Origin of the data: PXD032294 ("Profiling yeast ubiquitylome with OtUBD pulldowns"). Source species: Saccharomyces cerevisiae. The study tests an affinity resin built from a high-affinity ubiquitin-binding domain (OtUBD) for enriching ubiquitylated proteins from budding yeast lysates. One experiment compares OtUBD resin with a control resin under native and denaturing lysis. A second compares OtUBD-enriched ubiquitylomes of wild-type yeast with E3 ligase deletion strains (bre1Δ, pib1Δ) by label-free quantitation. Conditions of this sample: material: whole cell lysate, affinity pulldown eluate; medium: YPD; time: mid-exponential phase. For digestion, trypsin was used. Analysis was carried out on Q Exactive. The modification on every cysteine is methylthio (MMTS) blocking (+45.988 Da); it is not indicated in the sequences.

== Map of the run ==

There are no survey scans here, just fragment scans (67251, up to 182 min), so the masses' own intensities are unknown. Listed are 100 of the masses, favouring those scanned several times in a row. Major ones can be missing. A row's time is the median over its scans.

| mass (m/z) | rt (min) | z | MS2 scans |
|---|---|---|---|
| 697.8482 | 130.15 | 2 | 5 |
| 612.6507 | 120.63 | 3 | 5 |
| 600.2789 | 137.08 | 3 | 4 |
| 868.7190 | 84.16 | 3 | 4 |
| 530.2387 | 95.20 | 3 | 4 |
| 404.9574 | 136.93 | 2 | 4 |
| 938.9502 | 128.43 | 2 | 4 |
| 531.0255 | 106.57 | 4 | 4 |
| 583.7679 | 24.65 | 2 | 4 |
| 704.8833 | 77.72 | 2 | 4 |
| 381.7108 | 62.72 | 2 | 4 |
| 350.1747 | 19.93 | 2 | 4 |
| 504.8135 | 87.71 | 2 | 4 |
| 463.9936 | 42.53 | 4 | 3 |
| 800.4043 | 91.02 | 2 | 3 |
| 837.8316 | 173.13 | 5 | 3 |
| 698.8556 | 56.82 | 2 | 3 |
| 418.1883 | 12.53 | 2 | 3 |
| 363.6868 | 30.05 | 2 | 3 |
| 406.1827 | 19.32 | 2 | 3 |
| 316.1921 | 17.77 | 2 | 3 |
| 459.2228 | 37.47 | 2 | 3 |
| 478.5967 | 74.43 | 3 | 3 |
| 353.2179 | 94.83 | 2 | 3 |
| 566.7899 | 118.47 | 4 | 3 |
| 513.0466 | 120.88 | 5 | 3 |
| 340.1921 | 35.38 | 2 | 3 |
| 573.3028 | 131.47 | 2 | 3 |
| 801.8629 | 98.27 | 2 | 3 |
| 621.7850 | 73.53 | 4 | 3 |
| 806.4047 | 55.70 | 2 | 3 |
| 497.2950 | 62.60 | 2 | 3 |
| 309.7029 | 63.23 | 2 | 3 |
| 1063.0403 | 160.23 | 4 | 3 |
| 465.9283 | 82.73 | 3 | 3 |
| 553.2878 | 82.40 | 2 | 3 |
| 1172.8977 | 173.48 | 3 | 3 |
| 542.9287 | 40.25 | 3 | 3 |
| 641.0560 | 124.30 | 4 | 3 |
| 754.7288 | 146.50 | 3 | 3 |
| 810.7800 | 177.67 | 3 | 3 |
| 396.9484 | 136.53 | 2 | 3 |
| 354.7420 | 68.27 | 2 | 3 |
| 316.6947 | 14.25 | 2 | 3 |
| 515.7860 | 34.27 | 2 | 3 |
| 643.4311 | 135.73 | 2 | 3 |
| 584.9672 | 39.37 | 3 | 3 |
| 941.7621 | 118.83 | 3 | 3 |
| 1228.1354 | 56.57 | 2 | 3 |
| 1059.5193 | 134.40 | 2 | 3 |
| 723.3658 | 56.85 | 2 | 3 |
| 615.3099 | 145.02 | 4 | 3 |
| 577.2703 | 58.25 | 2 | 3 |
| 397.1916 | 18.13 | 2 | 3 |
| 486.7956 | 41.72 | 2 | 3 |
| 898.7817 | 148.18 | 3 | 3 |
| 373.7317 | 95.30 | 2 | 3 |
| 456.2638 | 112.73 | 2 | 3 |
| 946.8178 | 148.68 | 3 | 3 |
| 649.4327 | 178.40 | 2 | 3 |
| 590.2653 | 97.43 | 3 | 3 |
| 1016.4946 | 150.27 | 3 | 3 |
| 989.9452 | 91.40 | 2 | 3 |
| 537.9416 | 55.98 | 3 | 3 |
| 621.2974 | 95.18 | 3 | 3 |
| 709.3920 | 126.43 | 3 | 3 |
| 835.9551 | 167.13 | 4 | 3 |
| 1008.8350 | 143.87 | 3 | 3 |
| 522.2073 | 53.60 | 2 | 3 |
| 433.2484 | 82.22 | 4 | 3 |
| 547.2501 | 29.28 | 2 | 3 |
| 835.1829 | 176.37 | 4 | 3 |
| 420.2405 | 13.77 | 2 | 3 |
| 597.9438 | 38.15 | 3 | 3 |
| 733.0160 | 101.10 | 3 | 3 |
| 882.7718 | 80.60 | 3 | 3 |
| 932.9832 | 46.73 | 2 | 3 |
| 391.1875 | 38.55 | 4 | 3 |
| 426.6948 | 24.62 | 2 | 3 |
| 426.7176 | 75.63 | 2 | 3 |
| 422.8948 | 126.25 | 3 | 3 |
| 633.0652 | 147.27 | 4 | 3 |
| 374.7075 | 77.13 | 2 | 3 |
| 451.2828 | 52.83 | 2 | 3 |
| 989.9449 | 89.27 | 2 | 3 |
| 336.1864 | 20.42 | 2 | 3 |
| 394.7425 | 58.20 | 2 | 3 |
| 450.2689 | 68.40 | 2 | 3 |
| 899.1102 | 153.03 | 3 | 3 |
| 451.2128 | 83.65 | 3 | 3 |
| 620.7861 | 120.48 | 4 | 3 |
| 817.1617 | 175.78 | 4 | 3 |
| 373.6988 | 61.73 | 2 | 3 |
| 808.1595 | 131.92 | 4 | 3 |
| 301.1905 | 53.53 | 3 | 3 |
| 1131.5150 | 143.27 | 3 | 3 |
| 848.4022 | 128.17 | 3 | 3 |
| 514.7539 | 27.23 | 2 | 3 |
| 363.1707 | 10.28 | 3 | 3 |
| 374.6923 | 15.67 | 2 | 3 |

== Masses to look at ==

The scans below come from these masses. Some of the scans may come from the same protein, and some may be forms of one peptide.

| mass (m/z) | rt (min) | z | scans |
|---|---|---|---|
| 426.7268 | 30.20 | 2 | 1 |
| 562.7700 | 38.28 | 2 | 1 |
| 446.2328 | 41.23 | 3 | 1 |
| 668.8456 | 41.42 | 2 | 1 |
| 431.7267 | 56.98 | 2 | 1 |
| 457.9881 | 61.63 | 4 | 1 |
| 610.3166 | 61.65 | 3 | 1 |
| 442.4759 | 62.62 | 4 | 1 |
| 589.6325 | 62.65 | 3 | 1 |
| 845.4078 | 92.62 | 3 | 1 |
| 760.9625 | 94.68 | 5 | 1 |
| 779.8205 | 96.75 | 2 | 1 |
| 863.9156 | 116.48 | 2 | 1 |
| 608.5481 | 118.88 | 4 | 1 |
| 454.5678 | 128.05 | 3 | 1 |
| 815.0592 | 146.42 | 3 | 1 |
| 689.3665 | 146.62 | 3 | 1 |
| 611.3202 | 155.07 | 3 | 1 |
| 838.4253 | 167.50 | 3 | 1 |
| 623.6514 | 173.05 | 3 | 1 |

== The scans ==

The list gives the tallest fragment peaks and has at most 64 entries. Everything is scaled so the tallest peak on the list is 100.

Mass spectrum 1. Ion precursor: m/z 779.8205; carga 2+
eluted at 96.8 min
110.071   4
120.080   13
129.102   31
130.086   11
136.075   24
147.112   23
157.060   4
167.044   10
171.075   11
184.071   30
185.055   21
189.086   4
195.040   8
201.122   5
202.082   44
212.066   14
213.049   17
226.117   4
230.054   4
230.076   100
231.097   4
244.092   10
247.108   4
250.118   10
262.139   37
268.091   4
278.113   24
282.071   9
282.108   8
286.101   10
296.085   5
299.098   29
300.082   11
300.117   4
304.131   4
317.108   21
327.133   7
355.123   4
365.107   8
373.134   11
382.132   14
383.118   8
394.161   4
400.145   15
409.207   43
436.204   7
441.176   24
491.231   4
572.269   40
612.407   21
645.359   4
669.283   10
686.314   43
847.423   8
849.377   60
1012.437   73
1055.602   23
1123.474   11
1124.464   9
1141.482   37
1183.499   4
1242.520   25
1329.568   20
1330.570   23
Call: NDSTEYYNYFDK - firm, 99%
Peaks accounted for:
  120.080 immonium F
  129.102 y1-H2O
  130.086 y1-NH3
  136.075 immonium Y
  147.112 y1
  171.075 int ST-H2O
  189.086 int ST
  202.082 a2
  212.066 b2-H2O
  213.049 b2-NH3
  230.076 b2
  231.097 int TE
  250.118 int YN-CO
  262.139 y2
  278.113 int YN
  299.098 b3-H2O
  300.082 b3-NH3
  317.108 b3
  327.133 int YY
  394.161 int TEY
  400.145 b4-H2O
  409.207 y3
  441.176 int YYN
  572.269 y4
  669.283 y5-NH3
  686.314 y5
  849.377 y6
  1012.437 y7
  1123.474 y8-H2O
  1141.482 y8
  1242.520 y9
  1329.568 y10
  1330.570 y10 isotope

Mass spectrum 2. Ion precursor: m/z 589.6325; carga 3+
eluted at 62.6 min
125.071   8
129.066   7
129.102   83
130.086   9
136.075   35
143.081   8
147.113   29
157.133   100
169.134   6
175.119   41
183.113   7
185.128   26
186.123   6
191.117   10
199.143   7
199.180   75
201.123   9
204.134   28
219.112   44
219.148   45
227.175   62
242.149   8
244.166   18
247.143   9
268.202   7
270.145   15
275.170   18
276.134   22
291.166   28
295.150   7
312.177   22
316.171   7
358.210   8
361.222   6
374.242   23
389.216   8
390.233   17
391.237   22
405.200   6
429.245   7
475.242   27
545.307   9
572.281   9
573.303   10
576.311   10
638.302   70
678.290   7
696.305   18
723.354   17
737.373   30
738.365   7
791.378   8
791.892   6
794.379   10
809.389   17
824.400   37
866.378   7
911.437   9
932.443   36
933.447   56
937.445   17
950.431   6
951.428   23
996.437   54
Call: ALKLDSNNSSVYYHR - firm, 99%
Peaks accounted for:
  136.075 immonium Y
  157.133 a2
  175.119 y1
  185.128 b2
  295.150 y2-NH3
  312.177 y2
  475.242 y3
  638.302 y4
  737.373 y5
  824.400 y6
  911.437 y7

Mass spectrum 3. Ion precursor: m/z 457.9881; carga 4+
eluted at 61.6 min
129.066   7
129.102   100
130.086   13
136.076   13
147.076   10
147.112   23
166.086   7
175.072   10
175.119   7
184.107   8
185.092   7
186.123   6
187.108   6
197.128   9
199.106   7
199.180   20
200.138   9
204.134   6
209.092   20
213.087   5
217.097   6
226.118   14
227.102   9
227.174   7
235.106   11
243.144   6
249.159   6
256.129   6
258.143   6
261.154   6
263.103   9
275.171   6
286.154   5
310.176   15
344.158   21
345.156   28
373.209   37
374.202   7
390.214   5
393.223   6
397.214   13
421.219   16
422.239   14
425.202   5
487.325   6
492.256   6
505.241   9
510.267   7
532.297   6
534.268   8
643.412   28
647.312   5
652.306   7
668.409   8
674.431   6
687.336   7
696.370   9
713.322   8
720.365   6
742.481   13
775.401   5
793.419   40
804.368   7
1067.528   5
Call: NKFDFNAAKPSVHPEK - firm, 99%
Peaks accounted for:
  129.102 y1-H2O
  130.086 y1-NH3
  147.112 y1
  187.108 y3^2
  226.118 b2-NH3
  243.144 b2
  258.143 y2-H2O
  373.209 y3
  390.214 b3
  397.214 y7^2
  421.219 int PSVH
  492.256 y4-H2O
  505.241 b4
  510.267 y4
  532.297 y10^2
  647.312 int PSVHPE
  652.306 b5
  696.370 y6
  720.365 y13^2
  775.401 y7-H2O
  793.419 y7

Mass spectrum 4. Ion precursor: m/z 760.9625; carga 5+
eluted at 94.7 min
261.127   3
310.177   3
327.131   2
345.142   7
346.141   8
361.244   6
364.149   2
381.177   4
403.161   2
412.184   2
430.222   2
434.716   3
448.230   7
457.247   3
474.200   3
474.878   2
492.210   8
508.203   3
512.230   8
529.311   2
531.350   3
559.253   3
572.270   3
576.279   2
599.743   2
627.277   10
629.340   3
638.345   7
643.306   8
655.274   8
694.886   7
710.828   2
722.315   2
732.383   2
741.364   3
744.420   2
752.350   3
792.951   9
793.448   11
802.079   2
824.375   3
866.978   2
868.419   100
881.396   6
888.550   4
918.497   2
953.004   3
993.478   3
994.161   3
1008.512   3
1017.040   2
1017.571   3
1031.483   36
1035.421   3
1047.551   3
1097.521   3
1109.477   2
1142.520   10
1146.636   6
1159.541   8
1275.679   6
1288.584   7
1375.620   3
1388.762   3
Call: M(+15.99)LNHPSQGSDDAQDEKQGDFPVIEEEKTQAVTLK - good, 90%
Peaks accounted for:
  261.127 b2
  361.244 y3
  448.230 b4-CH4SO
  512.230 b4
  531.350 y5
  599.743 b11^2
  629.340 y11-H2O^2
  638.345 y11^2
  694.886 y12^2
  744.420 y13^2
  792.951 y14^2
  793.448 y14^2 isotope
  802.079 y21^3
  824.375 b7
  881.396 b8
  888.550 y8
  1035.421 b19^2
  1146.636 y10
  1275.679 y11
  1388.762 y12

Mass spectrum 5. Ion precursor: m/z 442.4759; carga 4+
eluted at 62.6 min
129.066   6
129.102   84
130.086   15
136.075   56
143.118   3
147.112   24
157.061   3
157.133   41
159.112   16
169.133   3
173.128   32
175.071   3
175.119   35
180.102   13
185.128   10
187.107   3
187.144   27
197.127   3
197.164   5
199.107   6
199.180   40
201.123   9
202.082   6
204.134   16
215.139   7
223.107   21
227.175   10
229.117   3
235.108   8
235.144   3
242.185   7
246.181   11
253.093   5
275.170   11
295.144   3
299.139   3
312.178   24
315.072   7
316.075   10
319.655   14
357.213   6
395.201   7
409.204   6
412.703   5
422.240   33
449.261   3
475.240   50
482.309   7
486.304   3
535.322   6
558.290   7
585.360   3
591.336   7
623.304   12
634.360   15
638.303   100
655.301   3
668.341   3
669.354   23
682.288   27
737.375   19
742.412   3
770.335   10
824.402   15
The same neutral mass as scan 2, at another charge and at about the same time. The peaks in common include that scan's b2, y1, y2, y3, y4, y5 and y6.
Call: ALKLDSNNSSVYYHR - firm, 99%
Peaks accounted for:
  136.075 immonium Y
  157.133 a2
  175.119 y1
  185.128 b2
  312.178 y2
  319.655 y4^2
  357.213 int KLD
  412.703 y6^2
  475.240 y3
  638.303 y4
  737.375 y5
  742.412 b7
  824.402 y6

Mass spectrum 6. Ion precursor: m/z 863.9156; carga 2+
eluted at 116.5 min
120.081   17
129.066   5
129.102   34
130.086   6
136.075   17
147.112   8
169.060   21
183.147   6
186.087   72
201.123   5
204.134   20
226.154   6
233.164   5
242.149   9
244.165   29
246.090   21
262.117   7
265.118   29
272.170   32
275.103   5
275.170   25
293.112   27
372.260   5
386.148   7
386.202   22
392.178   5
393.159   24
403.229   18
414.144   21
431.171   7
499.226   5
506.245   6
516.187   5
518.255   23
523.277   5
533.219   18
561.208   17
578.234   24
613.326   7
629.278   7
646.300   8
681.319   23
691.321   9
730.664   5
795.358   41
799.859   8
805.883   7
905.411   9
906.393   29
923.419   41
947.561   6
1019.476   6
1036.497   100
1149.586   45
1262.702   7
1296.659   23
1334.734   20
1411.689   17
Call: GQMNFILQNYDQAGK - firm, 99%
Peaks accounted for:
  120.081 immonium F
  129.066 int AG
  129.102 y1-H2O
  130.086 y1-NH3
  136.075 immonium Y
  147.112 y1
  169.060 b2-NH3
  186.087 b2
  204.134 y2
  242.149 int LQ
  246.090 int MN
  262.117 int NF
  275.170 y3
  386.202 y4-NH3
  393.159 int MNF
  403.229 y4
  414.144 b4-NH3
  431.171 b4
  506.245 int MNFI
  518.255 y5
  561.208 b5-NH3
  578.234 b5
  681.319 y6
  691.321 b6
  795.358 y7
  905.411 y8-H2O
  906.393 y8-NH3
  923.419 y8
  1019.476 y9-NH3
  1036.497 y9
  1149.586 y10
  1296.659 y11

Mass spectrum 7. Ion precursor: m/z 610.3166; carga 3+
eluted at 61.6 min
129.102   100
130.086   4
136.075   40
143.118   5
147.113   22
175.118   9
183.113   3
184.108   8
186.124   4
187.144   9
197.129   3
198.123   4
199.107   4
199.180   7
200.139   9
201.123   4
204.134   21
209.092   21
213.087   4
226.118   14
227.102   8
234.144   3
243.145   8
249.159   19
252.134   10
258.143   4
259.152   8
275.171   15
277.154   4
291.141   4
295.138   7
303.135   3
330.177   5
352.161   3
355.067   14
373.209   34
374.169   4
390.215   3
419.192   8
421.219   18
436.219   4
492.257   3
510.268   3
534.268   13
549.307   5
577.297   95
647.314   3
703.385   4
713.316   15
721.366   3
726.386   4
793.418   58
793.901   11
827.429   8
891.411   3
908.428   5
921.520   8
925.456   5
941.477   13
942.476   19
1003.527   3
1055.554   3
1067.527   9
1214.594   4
The same neutral mass as scan 3, at another charge and at about the same time. Shared peaks include that scan's b2, b3, y1, y3, y4 and y7.
Call: NKFDFNAAKPSVHPEK - firm, 99%
Peaks accounted for:
  129.102 y1-H2O
  130.086 y1-NH3
  147.113 y1
  226.118 b2-NH3
  243.145 b2
  258.143 y2-H2O
  373.209 y3
  390.215 b3
  419.192 b7^2
  421.219 int PSVH
  492.257 y4-H2O
  510.268 y4
  647.314 int PSVHPE
  793.418 y7
  793.901 y14^2
  891.411 b8-NH3
  908.428 b8
  921.520 y8

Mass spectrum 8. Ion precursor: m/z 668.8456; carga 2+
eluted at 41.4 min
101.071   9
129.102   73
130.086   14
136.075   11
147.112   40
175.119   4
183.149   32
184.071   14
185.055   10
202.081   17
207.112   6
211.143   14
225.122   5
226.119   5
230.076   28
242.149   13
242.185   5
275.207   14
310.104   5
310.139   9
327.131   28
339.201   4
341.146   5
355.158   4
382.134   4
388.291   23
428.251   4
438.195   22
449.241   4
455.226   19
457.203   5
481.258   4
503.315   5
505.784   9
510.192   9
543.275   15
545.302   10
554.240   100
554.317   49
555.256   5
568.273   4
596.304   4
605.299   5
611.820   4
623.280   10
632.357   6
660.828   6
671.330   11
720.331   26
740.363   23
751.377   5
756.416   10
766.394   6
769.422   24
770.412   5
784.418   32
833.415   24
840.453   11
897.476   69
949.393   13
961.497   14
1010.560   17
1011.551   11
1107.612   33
Call: NDPLGAHEDIKK - firm, 99%
Peaks accounted for:
  129.102 y1-H2O
  130.086 y1-NH3
  147.112 y1
  183.149 int PL-CO
  202.081 a2
  211.143 int PL
  230.076 b2
  242.149 int LGA
  242.185 int IK
  275.207 y2
  310.104 b3-NH3
  327.131 b3
  339.201 int PLGA
  382.134 int HED
  388.291 y3
  449.241 y8^2
  503.315 y4
  505.784 y9^2
  545.302 y10-H2O^2
  554.317 y10^2
  568.273 b6
  605.299 int PLGAHE
  611.820 y11^2
  632.357 y5
  769.422 y6
  840.453 y7
  897.476 y8
  949.393 b9
  1010.560 y9
  1107.612 y10

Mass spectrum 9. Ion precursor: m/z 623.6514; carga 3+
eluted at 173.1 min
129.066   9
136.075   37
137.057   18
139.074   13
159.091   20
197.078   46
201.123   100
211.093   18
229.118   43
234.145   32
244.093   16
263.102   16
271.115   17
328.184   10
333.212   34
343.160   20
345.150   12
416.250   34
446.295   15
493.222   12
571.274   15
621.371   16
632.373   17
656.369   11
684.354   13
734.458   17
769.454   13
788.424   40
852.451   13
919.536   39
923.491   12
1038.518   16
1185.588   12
Call: DIVDQIFDAGYWLVSK - firm, 99%
Peaks accounted for:
  129.066 int AG
  136.075 immonium Y
  159.091 immonium W
  201.123 a2
  229.118 b2
  234.145 y2
  244.093 int DQ
  263.102 int FD
  328.184 b3
  333.212 y3
  343.160 int VDQ
  446.295 y4
  571.274 b5
  632.373 y5
  684.354 b6
  852.451 y7
  923.491 y8
  1038.518 y9
  1185.588 y10

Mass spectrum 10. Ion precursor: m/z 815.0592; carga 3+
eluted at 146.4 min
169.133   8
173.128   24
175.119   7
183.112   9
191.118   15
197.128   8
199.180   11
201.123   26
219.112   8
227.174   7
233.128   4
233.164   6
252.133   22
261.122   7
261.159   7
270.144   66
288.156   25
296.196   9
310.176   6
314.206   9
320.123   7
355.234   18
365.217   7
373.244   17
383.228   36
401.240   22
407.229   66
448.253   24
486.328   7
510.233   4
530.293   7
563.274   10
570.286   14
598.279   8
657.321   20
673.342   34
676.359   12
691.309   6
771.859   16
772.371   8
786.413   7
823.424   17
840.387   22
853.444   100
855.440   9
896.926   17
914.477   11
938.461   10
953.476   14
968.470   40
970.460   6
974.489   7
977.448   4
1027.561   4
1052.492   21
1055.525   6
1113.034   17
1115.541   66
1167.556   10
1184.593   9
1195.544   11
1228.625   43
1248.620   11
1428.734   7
Call: unknown

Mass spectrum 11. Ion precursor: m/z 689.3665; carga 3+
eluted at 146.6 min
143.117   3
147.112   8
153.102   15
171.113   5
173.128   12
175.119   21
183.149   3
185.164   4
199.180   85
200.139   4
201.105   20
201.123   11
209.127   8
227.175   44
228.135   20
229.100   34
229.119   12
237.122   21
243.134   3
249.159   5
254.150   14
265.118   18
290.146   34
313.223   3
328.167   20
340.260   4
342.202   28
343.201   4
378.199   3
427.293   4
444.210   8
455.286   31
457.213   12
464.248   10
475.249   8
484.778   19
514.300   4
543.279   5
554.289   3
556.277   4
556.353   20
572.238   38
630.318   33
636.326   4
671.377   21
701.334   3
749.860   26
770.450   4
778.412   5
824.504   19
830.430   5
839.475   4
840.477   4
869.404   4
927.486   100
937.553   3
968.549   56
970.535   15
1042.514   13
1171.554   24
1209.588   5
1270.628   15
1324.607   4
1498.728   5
Call: LILDIPMVEDPSLPKDDR - firm, 99%
Peaks accounted for:
  173.128 int SL-CO
  175.119 y1
  199.180 a2
  201.105 int PM-CO
  201.123 int SL
  227.175 b2
  229.100 int PM
  229.119 int LD
  290.146 y2
  328.167 int PMV
  340.260 b3
  342.202 int ILD
  427.293 a4
  455.286 b4
  457.213 int DIPM
  464.248 y8^2
  572.238 int PMVED
  630.318 y5
  701.334 y12^2
  749.860 y13^2
  830.430 y7
  927.486 y8
  1042.514 y9
  1171.554 y10
  1270.628 y11
  1498.728 y13

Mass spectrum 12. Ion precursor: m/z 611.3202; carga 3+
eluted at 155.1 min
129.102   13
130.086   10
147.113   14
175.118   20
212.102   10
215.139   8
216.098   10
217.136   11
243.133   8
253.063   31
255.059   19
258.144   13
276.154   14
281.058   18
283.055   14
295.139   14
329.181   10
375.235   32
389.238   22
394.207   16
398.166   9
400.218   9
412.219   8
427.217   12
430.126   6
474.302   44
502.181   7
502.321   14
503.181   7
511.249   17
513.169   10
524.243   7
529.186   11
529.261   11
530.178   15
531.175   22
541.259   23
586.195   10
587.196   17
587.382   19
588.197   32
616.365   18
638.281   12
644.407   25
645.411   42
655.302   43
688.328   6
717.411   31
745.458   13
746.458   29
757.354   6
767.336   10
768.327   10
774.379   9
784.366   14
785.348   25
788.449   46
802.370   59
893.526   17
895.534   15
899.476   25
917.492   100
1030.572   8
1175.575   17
Call: NPTVENFIEATNLLEK - firm, 99%
Peaks accounted for:
  129.102 y1-H2O
  130.086 y1-NH3
  147.113 y1
  212.102 b2
  215.139 int IE-CO
  216.098 int TN
  243.133 int IE
  258.144 y2-H2O
  276.154 y2
  295.139 b3-H2O
  329.181 int TNL
  389.238 y3
  394.207 b4-H2O
  400.218 int ATNL
  412.219 b4
  427.217 int PTVE
  502.321 y4
  541.259 b5
  616.365 y5
  638.281 b6-NH3
  655.302 b6
  688.328 int PTVENF
  717.411 y6
  774.379 a7
  784.366 b7-H2O
  785.348 b7-NH3
  788.449 y7
  802.370 b7
  899.476 y8-H2O
  917.492 y8
  1030.572 y9

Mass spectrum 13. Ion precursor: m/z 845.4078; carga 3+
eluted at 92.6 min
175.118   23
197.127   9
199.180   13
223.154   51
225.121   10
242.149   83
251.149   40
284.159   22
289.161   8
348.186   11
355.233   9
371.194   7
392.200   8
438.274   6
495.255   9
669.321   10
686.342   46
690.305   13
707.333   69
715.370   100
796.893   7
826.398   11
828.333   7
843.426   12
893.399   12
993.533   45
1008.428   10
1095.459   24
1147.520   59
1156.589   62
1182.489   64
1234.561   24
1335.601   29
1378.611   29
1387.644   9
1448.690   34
Call: KSTAPSNPPIYPVSSN(+0.98)GEPDFSNK - good, 90%
Peaks accounted for:
  197.127 int PV
  284.159 int PVS
  348.186 y3
  371.194 b4-NH3
  392.200 b8^2
  495.255 y4
  669.321 b7-NH3
  686.342 b7
  690.305 y6-NH3
  707.333 y6
  893.399 y8
  993.533 b10
  1008.428 y9
  1095.459 y10
  1156.589 b11
  1182.489 y11
  1378.611 y13

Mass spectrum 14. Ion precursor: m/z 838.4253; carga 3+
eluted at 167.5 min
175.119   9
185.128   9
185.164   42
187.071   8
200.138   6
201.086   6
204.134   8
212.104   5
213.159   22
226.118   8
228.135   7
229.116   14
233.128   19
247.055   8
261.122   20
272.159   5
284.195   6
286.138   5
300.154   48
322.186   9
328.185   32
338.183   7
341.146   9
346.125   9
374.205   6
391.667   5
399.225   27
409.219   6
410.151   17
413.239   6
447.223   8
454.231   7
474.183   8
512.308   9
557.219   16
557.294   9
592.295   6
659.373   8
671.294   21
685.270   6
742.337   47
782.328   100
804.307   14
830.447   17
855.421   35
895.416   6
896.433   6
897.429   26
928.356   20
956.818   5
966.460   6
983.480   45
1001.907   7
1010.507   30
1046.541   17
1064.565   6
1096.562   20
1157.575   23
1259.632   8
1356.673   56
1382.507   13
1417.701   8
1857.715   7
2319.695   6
Call: AKELDPENIFPYIQLACLAYR - firm, 99%
Peaks accounted for:
  175.119 y1
  200.138 b2
  338.183 y2
  341.146 int PEN
  374.205 int PYI
  409.219 y3
  454.231 int PENI
  557.294 b5
  671.294 y5
  742.337 y6
  855.421 y7
  897.429 b8
  966.460 y8-NH3
  983.480 y8
  1010.507 b9
  1096.562 y9
  1157.575 b10
  1259.632 y10
  1356.673 y11
  1417.701 b12

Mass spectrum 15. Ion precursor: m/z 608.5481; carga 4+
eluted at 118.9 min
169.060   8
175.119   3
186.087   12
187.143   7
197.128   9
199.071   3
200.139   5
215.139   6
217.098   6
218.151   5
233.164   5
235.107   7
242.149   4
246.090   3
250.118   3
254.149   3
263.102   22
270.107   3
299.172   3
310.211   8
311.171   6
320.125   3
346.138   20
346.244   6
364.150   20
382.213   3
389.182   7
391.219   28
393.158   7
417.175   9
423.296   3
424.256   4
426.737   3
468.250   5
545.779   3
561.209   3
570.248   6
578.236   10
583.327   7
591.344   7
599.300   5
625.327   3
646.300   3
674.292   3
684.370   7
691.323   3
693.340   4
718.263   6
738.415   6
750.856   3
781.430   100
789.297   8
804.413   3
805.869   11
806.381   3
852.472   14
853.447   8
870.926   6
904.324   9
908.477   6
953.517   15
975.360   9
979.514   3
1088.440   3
Against scan 6, this peptide measures about 704.35 Da heavier. The peaks in common include scan 6's b2, b5 and b6. Shifted by that mass: that scan's y2 to 908.477 (y8 here), y3 to 979.514 (y9 here).
Call: GQMNFILQNYDQAGKDFDKAK - good, 90%
Peaks accounted for:
  169.060 b2-NH3
  186.087 b2
  200.139 y2-H2O
  218.151 y2
  346.244 y3
  545.779 y10-NH3^2
  561.209 b5-NH3
  578.236 b5
  674.292 b6-NH3
  691.323 b6
  693.340 y12^2
  804.413 b7
  805.869 y14-NH3^2
  870.926 y15^2
  908.477 y8
  979.514 y9

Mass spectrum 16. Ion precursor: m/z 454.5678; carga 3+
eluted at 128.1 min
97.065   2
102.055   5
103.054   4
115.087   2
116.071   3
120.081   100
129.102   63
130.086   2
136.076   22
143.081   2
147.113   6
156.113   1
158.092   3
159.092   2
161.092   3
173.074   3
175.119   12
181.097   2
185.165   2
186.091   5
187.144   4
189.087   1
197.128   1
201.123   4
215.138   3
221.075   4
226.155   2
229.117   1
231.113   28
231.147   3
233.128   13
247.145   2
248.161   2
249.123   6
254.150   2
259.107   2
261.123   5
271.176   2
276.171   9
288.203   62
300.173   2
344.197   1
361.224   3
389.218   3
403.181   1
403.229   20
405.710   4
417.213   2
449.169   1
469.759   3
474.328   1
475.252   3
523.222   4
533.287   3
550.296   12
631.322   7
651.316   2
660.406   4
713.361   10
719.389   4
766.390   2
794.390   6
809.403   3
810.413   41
Call: EFFKPYFDLR - firm, 99%
Peaks accounted for:
  102.055 a1
  120.081 immonium F
  136.076 immonium Y
  158.092 y1-NH3
  175.119 y1
  201.123 int DL-CO
  226.155 int KP
  229.117 int DL
  233.128 int PY-CO
  249.123 a2
  259.107 b2-H2O
  261.123 int PY
  271.176 y2-NH3
  276.171 int FK
  288.203 y2
  389.218 int KPY
  403.229 y3
  405.710 y6^2
  469.759 y7^2
  550.296 y4
  631.322 b5-H2O
  713.361 y5
  794.390 b6-H2O
  810.413 y6

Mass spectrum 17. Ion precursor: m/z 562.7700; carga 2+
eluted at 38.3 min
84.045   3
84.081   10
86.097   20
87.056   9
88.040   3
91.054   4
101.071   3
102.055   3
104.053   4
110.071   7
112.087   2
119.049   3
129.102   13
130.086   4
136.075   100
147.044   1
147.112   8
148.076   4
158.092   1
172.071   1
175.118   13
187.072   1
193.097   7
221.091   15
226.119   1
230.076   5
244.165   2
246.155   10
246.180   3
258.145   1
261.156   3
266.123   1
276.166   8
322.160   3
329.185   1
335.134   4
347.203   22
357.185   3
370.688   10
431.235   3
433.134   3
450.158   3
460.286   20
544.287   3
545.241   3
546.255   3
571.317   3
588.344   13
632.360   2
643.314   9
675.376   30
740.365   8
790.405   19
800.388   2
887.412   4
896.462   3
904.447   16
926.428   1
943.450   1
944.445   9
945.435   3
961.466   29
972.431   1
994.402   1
Call: YGNDSQLATR - firm, 99%
Peaks accounted for:
  84.045 immonium Q-NH3
  86.097 immonium L/I
  87.056 immonium N
  88.040 immonium D
  101.071 immonium Q
  112.087 immonium R-NH3
  136.075 immonium Y
  158.092 y1-NH3
  172.071 int GN
  175.118 y1
  193.097 a2
  221.091 b2
  230.076 int ND
  276.166 y2
  329.185 y6-H2O^2
  335.134 b3
  347.203 y3
  433.134 b4-NH3
  450.158 b4
  460.286 y4
  571.317 y5-NH3
  588.344 y5
  675.376 y6
  790.405 y7
  887.412 y8-NH3
  904.447 y8
  943.450 y9-H2O
  944.445 y9-NH3
  961.466 y9

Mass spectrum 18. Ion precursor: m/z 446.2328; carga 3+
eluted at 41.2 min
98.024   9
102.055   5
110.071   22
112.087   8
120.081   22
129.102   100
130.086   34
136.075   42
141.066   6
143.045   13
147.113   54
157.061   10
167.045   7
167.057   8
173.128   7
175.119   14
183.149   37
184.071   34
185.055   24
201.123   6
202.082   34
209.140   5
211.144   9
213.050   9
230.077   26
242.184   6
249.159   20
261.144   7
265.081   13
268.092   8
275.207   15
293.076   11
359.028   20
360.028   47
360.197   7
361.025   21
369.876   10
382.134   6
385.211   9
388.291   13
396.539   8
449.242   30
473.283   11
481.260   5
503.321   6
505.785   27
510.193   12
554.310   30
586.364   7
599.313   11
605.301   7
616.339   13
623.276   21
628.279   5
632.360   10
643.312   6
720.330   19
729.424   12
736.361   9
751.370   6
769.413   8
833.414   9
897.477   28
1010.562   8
The same neutral mass as scan 8, in a different charge state and at about the same time. The peaks in common include that scan's y4, y5, y6, y8, y8^2, y9, y9^2 and y10^2.
Call: NDPLGAHEDIKK - firm, 99%
Peaks accounted for:
  102.055 immonium E
  110.071 immonium H
  129.102 y1-H2O
  130.086 y1-NH3
  147.113 y1
  202.082 a2
  213.050 b2-NH3
  230.077 b2
  275.207 y2
  369.876 y10^3
  382.134 int HED
  385.211 y6^2
  388.291 y3
  449.242 y8^2
  503.321 y4
  505.785 y9^2
  554.310 y10^2
  605.301 int PLGAHE
  632.360 y5
  769.413 y6
  897.477 y8
  1010.562 y9

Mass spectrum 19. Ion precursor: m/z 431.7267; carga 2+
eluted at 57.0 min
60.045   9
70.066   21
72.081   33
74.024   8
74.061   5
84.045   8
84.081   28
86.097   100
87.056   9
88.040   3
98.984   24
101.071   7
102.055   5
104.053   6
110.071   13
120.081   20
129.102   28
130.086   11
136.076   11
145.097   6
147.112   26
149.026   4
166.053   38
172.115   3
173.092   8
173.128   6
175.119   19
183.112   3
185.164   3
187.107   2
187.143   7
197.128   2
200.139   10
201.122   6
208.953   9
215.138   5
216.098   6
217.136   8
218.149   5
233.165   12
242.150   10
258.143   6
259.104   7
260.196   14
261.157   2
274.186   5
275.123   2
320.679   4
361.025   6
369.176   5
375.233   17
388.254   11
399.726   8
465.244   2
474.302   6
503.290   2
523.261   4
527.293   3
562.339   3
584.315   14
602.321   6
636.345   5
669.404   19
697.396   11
Call: LREQGLM(+15.99) - good, 90%
Peaks accounted for:
  84.045 immonium E-H2O
  86.097 immonium L/I
  101.071 immonium Q
  102.055 immonium E
  104.053 immonium M
  166.053 y1
  215.138 y2-CH4SO
  399.726 precursor-CH4SO^2
  527.293 b4
  584.315 b5
  669.404 a6
  697.396 b6

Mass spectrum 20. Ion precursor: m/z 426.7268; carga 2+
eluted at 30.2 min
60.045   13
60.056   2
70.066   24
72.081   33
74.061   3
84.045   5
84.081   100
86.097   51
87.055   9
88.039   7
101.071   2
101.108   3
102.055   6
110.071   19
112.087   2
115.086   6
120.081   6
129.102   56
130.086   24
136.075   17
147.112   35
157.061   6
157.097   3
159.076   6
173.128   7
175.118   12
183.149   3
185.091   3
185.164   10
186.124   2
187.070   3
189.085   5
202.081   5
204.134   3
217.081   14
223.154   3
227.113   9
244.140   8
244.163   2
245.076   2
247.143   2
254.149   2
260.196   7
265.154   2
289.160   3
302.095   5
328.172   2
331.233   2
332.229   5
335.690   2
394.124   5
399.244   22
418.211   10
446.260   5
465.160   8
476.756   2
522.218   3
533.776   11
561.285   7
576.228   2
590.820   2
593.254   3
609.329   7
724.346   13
Call: KYDDAIK - firm, 99%
Peaks accounted for:
  84.081 immonium K-NH3
  86.097 immonium L/I
  88.039 immonium D
  101.108 a1
  129.102 y1-H2O
  130.086 y1-NH3
  136.075 immonium Y
  147.112 y1
  260.196 y2
  302.095 int DDA
  331.233 y3
  394.124 int YDD
  418.211 precursor-NH3^2
  446.260 y4
  465.160 int YDDA
  522.218 b4
  561.285 y5
  576.228 b5-NH3
  593.254 b5
  724.346 y6

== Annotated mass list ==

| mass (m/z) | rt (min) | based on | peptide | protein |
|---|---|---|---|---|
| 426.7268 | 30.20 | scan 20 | KYDDAIK | TOM70 |
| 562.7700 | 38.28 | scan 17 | YGNDSQLATR | UBA4 |
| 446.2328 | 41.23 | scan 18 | NDPLGAHEDIKK | TOM70 |
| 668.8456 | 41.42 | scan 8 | NDPLGAHEDIKK | TOM70 |
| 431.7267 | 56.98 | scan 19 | LREQGLM(+15.99) | TOM70 |
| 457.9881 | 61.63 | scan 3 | NKFDFNAAKPSVHPEK | PTR2 |
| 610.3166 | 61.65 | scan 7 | NKFDFNAAKPSVHPEK | PTR2 |
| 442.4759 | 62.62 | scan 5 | ALKLDSNNSSVYYHR | TOM70 |
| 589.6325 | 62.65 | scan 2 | ALKLDSNNSSVYYHR | TOM70 |
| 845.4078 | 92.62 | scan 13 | KSTAPSNPPIYPVSSN(+0.98)GEPDFSNK | TOM70 |
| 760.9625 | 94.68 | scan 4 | M(+15.99)LNHPSQGSDDAQDEKQGDFPVIEEEKTQAVTLK | PTR2 |
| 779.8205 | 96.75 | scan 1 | NDSTEYYNYFDK | TOM70 |
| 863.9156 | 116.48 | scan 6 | GQMNFILQNYDQAGK | TOM70 |
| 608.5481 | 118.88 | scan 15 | GQMNFILQNYDQAGKDFDKAK | TOM70 |
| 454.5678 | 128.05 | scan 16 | EFFKPYFDLR | CEG1 |
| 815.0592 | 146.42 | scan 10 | unknown | - |
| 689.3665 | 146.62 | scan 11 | LILDIPMVEDPSLPKDDR | CEG1 |
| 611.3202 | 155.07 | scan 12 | NPTVENFIEATNLLEK | TOM70 |
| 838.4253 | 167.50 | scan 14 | AKELDPENIFPYIQLACLAYR | TOM70 |
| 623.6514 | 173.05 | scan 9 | DIVDQIFDAGYWLVSK | YSC83 |

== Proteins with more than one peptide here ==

- Scans 1, 2, 5, 6, 8, 12, 13, 14, 15, 18, 19 and 20: 10 peptides of Mitochondrial import receptor subunit TOM70 (TOM70, P07213). These scans cover residues 64-87, 114-120, 344-355, 377-443, 518-533 and 611-617 of its 617 residues.
- Scans 3, 4 and 7: 2 peptides of Peptide transporter PTR2 (PTR2, P32901). These scans cover residues 1-34 and 318-333 of its 601 residues.
- Scans 11 and 16: 2 peptides of mRNA-capping enzyme subunit alpha (CEG1, Q01159). These scans cover residues 176-185 and 260-277 of its 459 residues.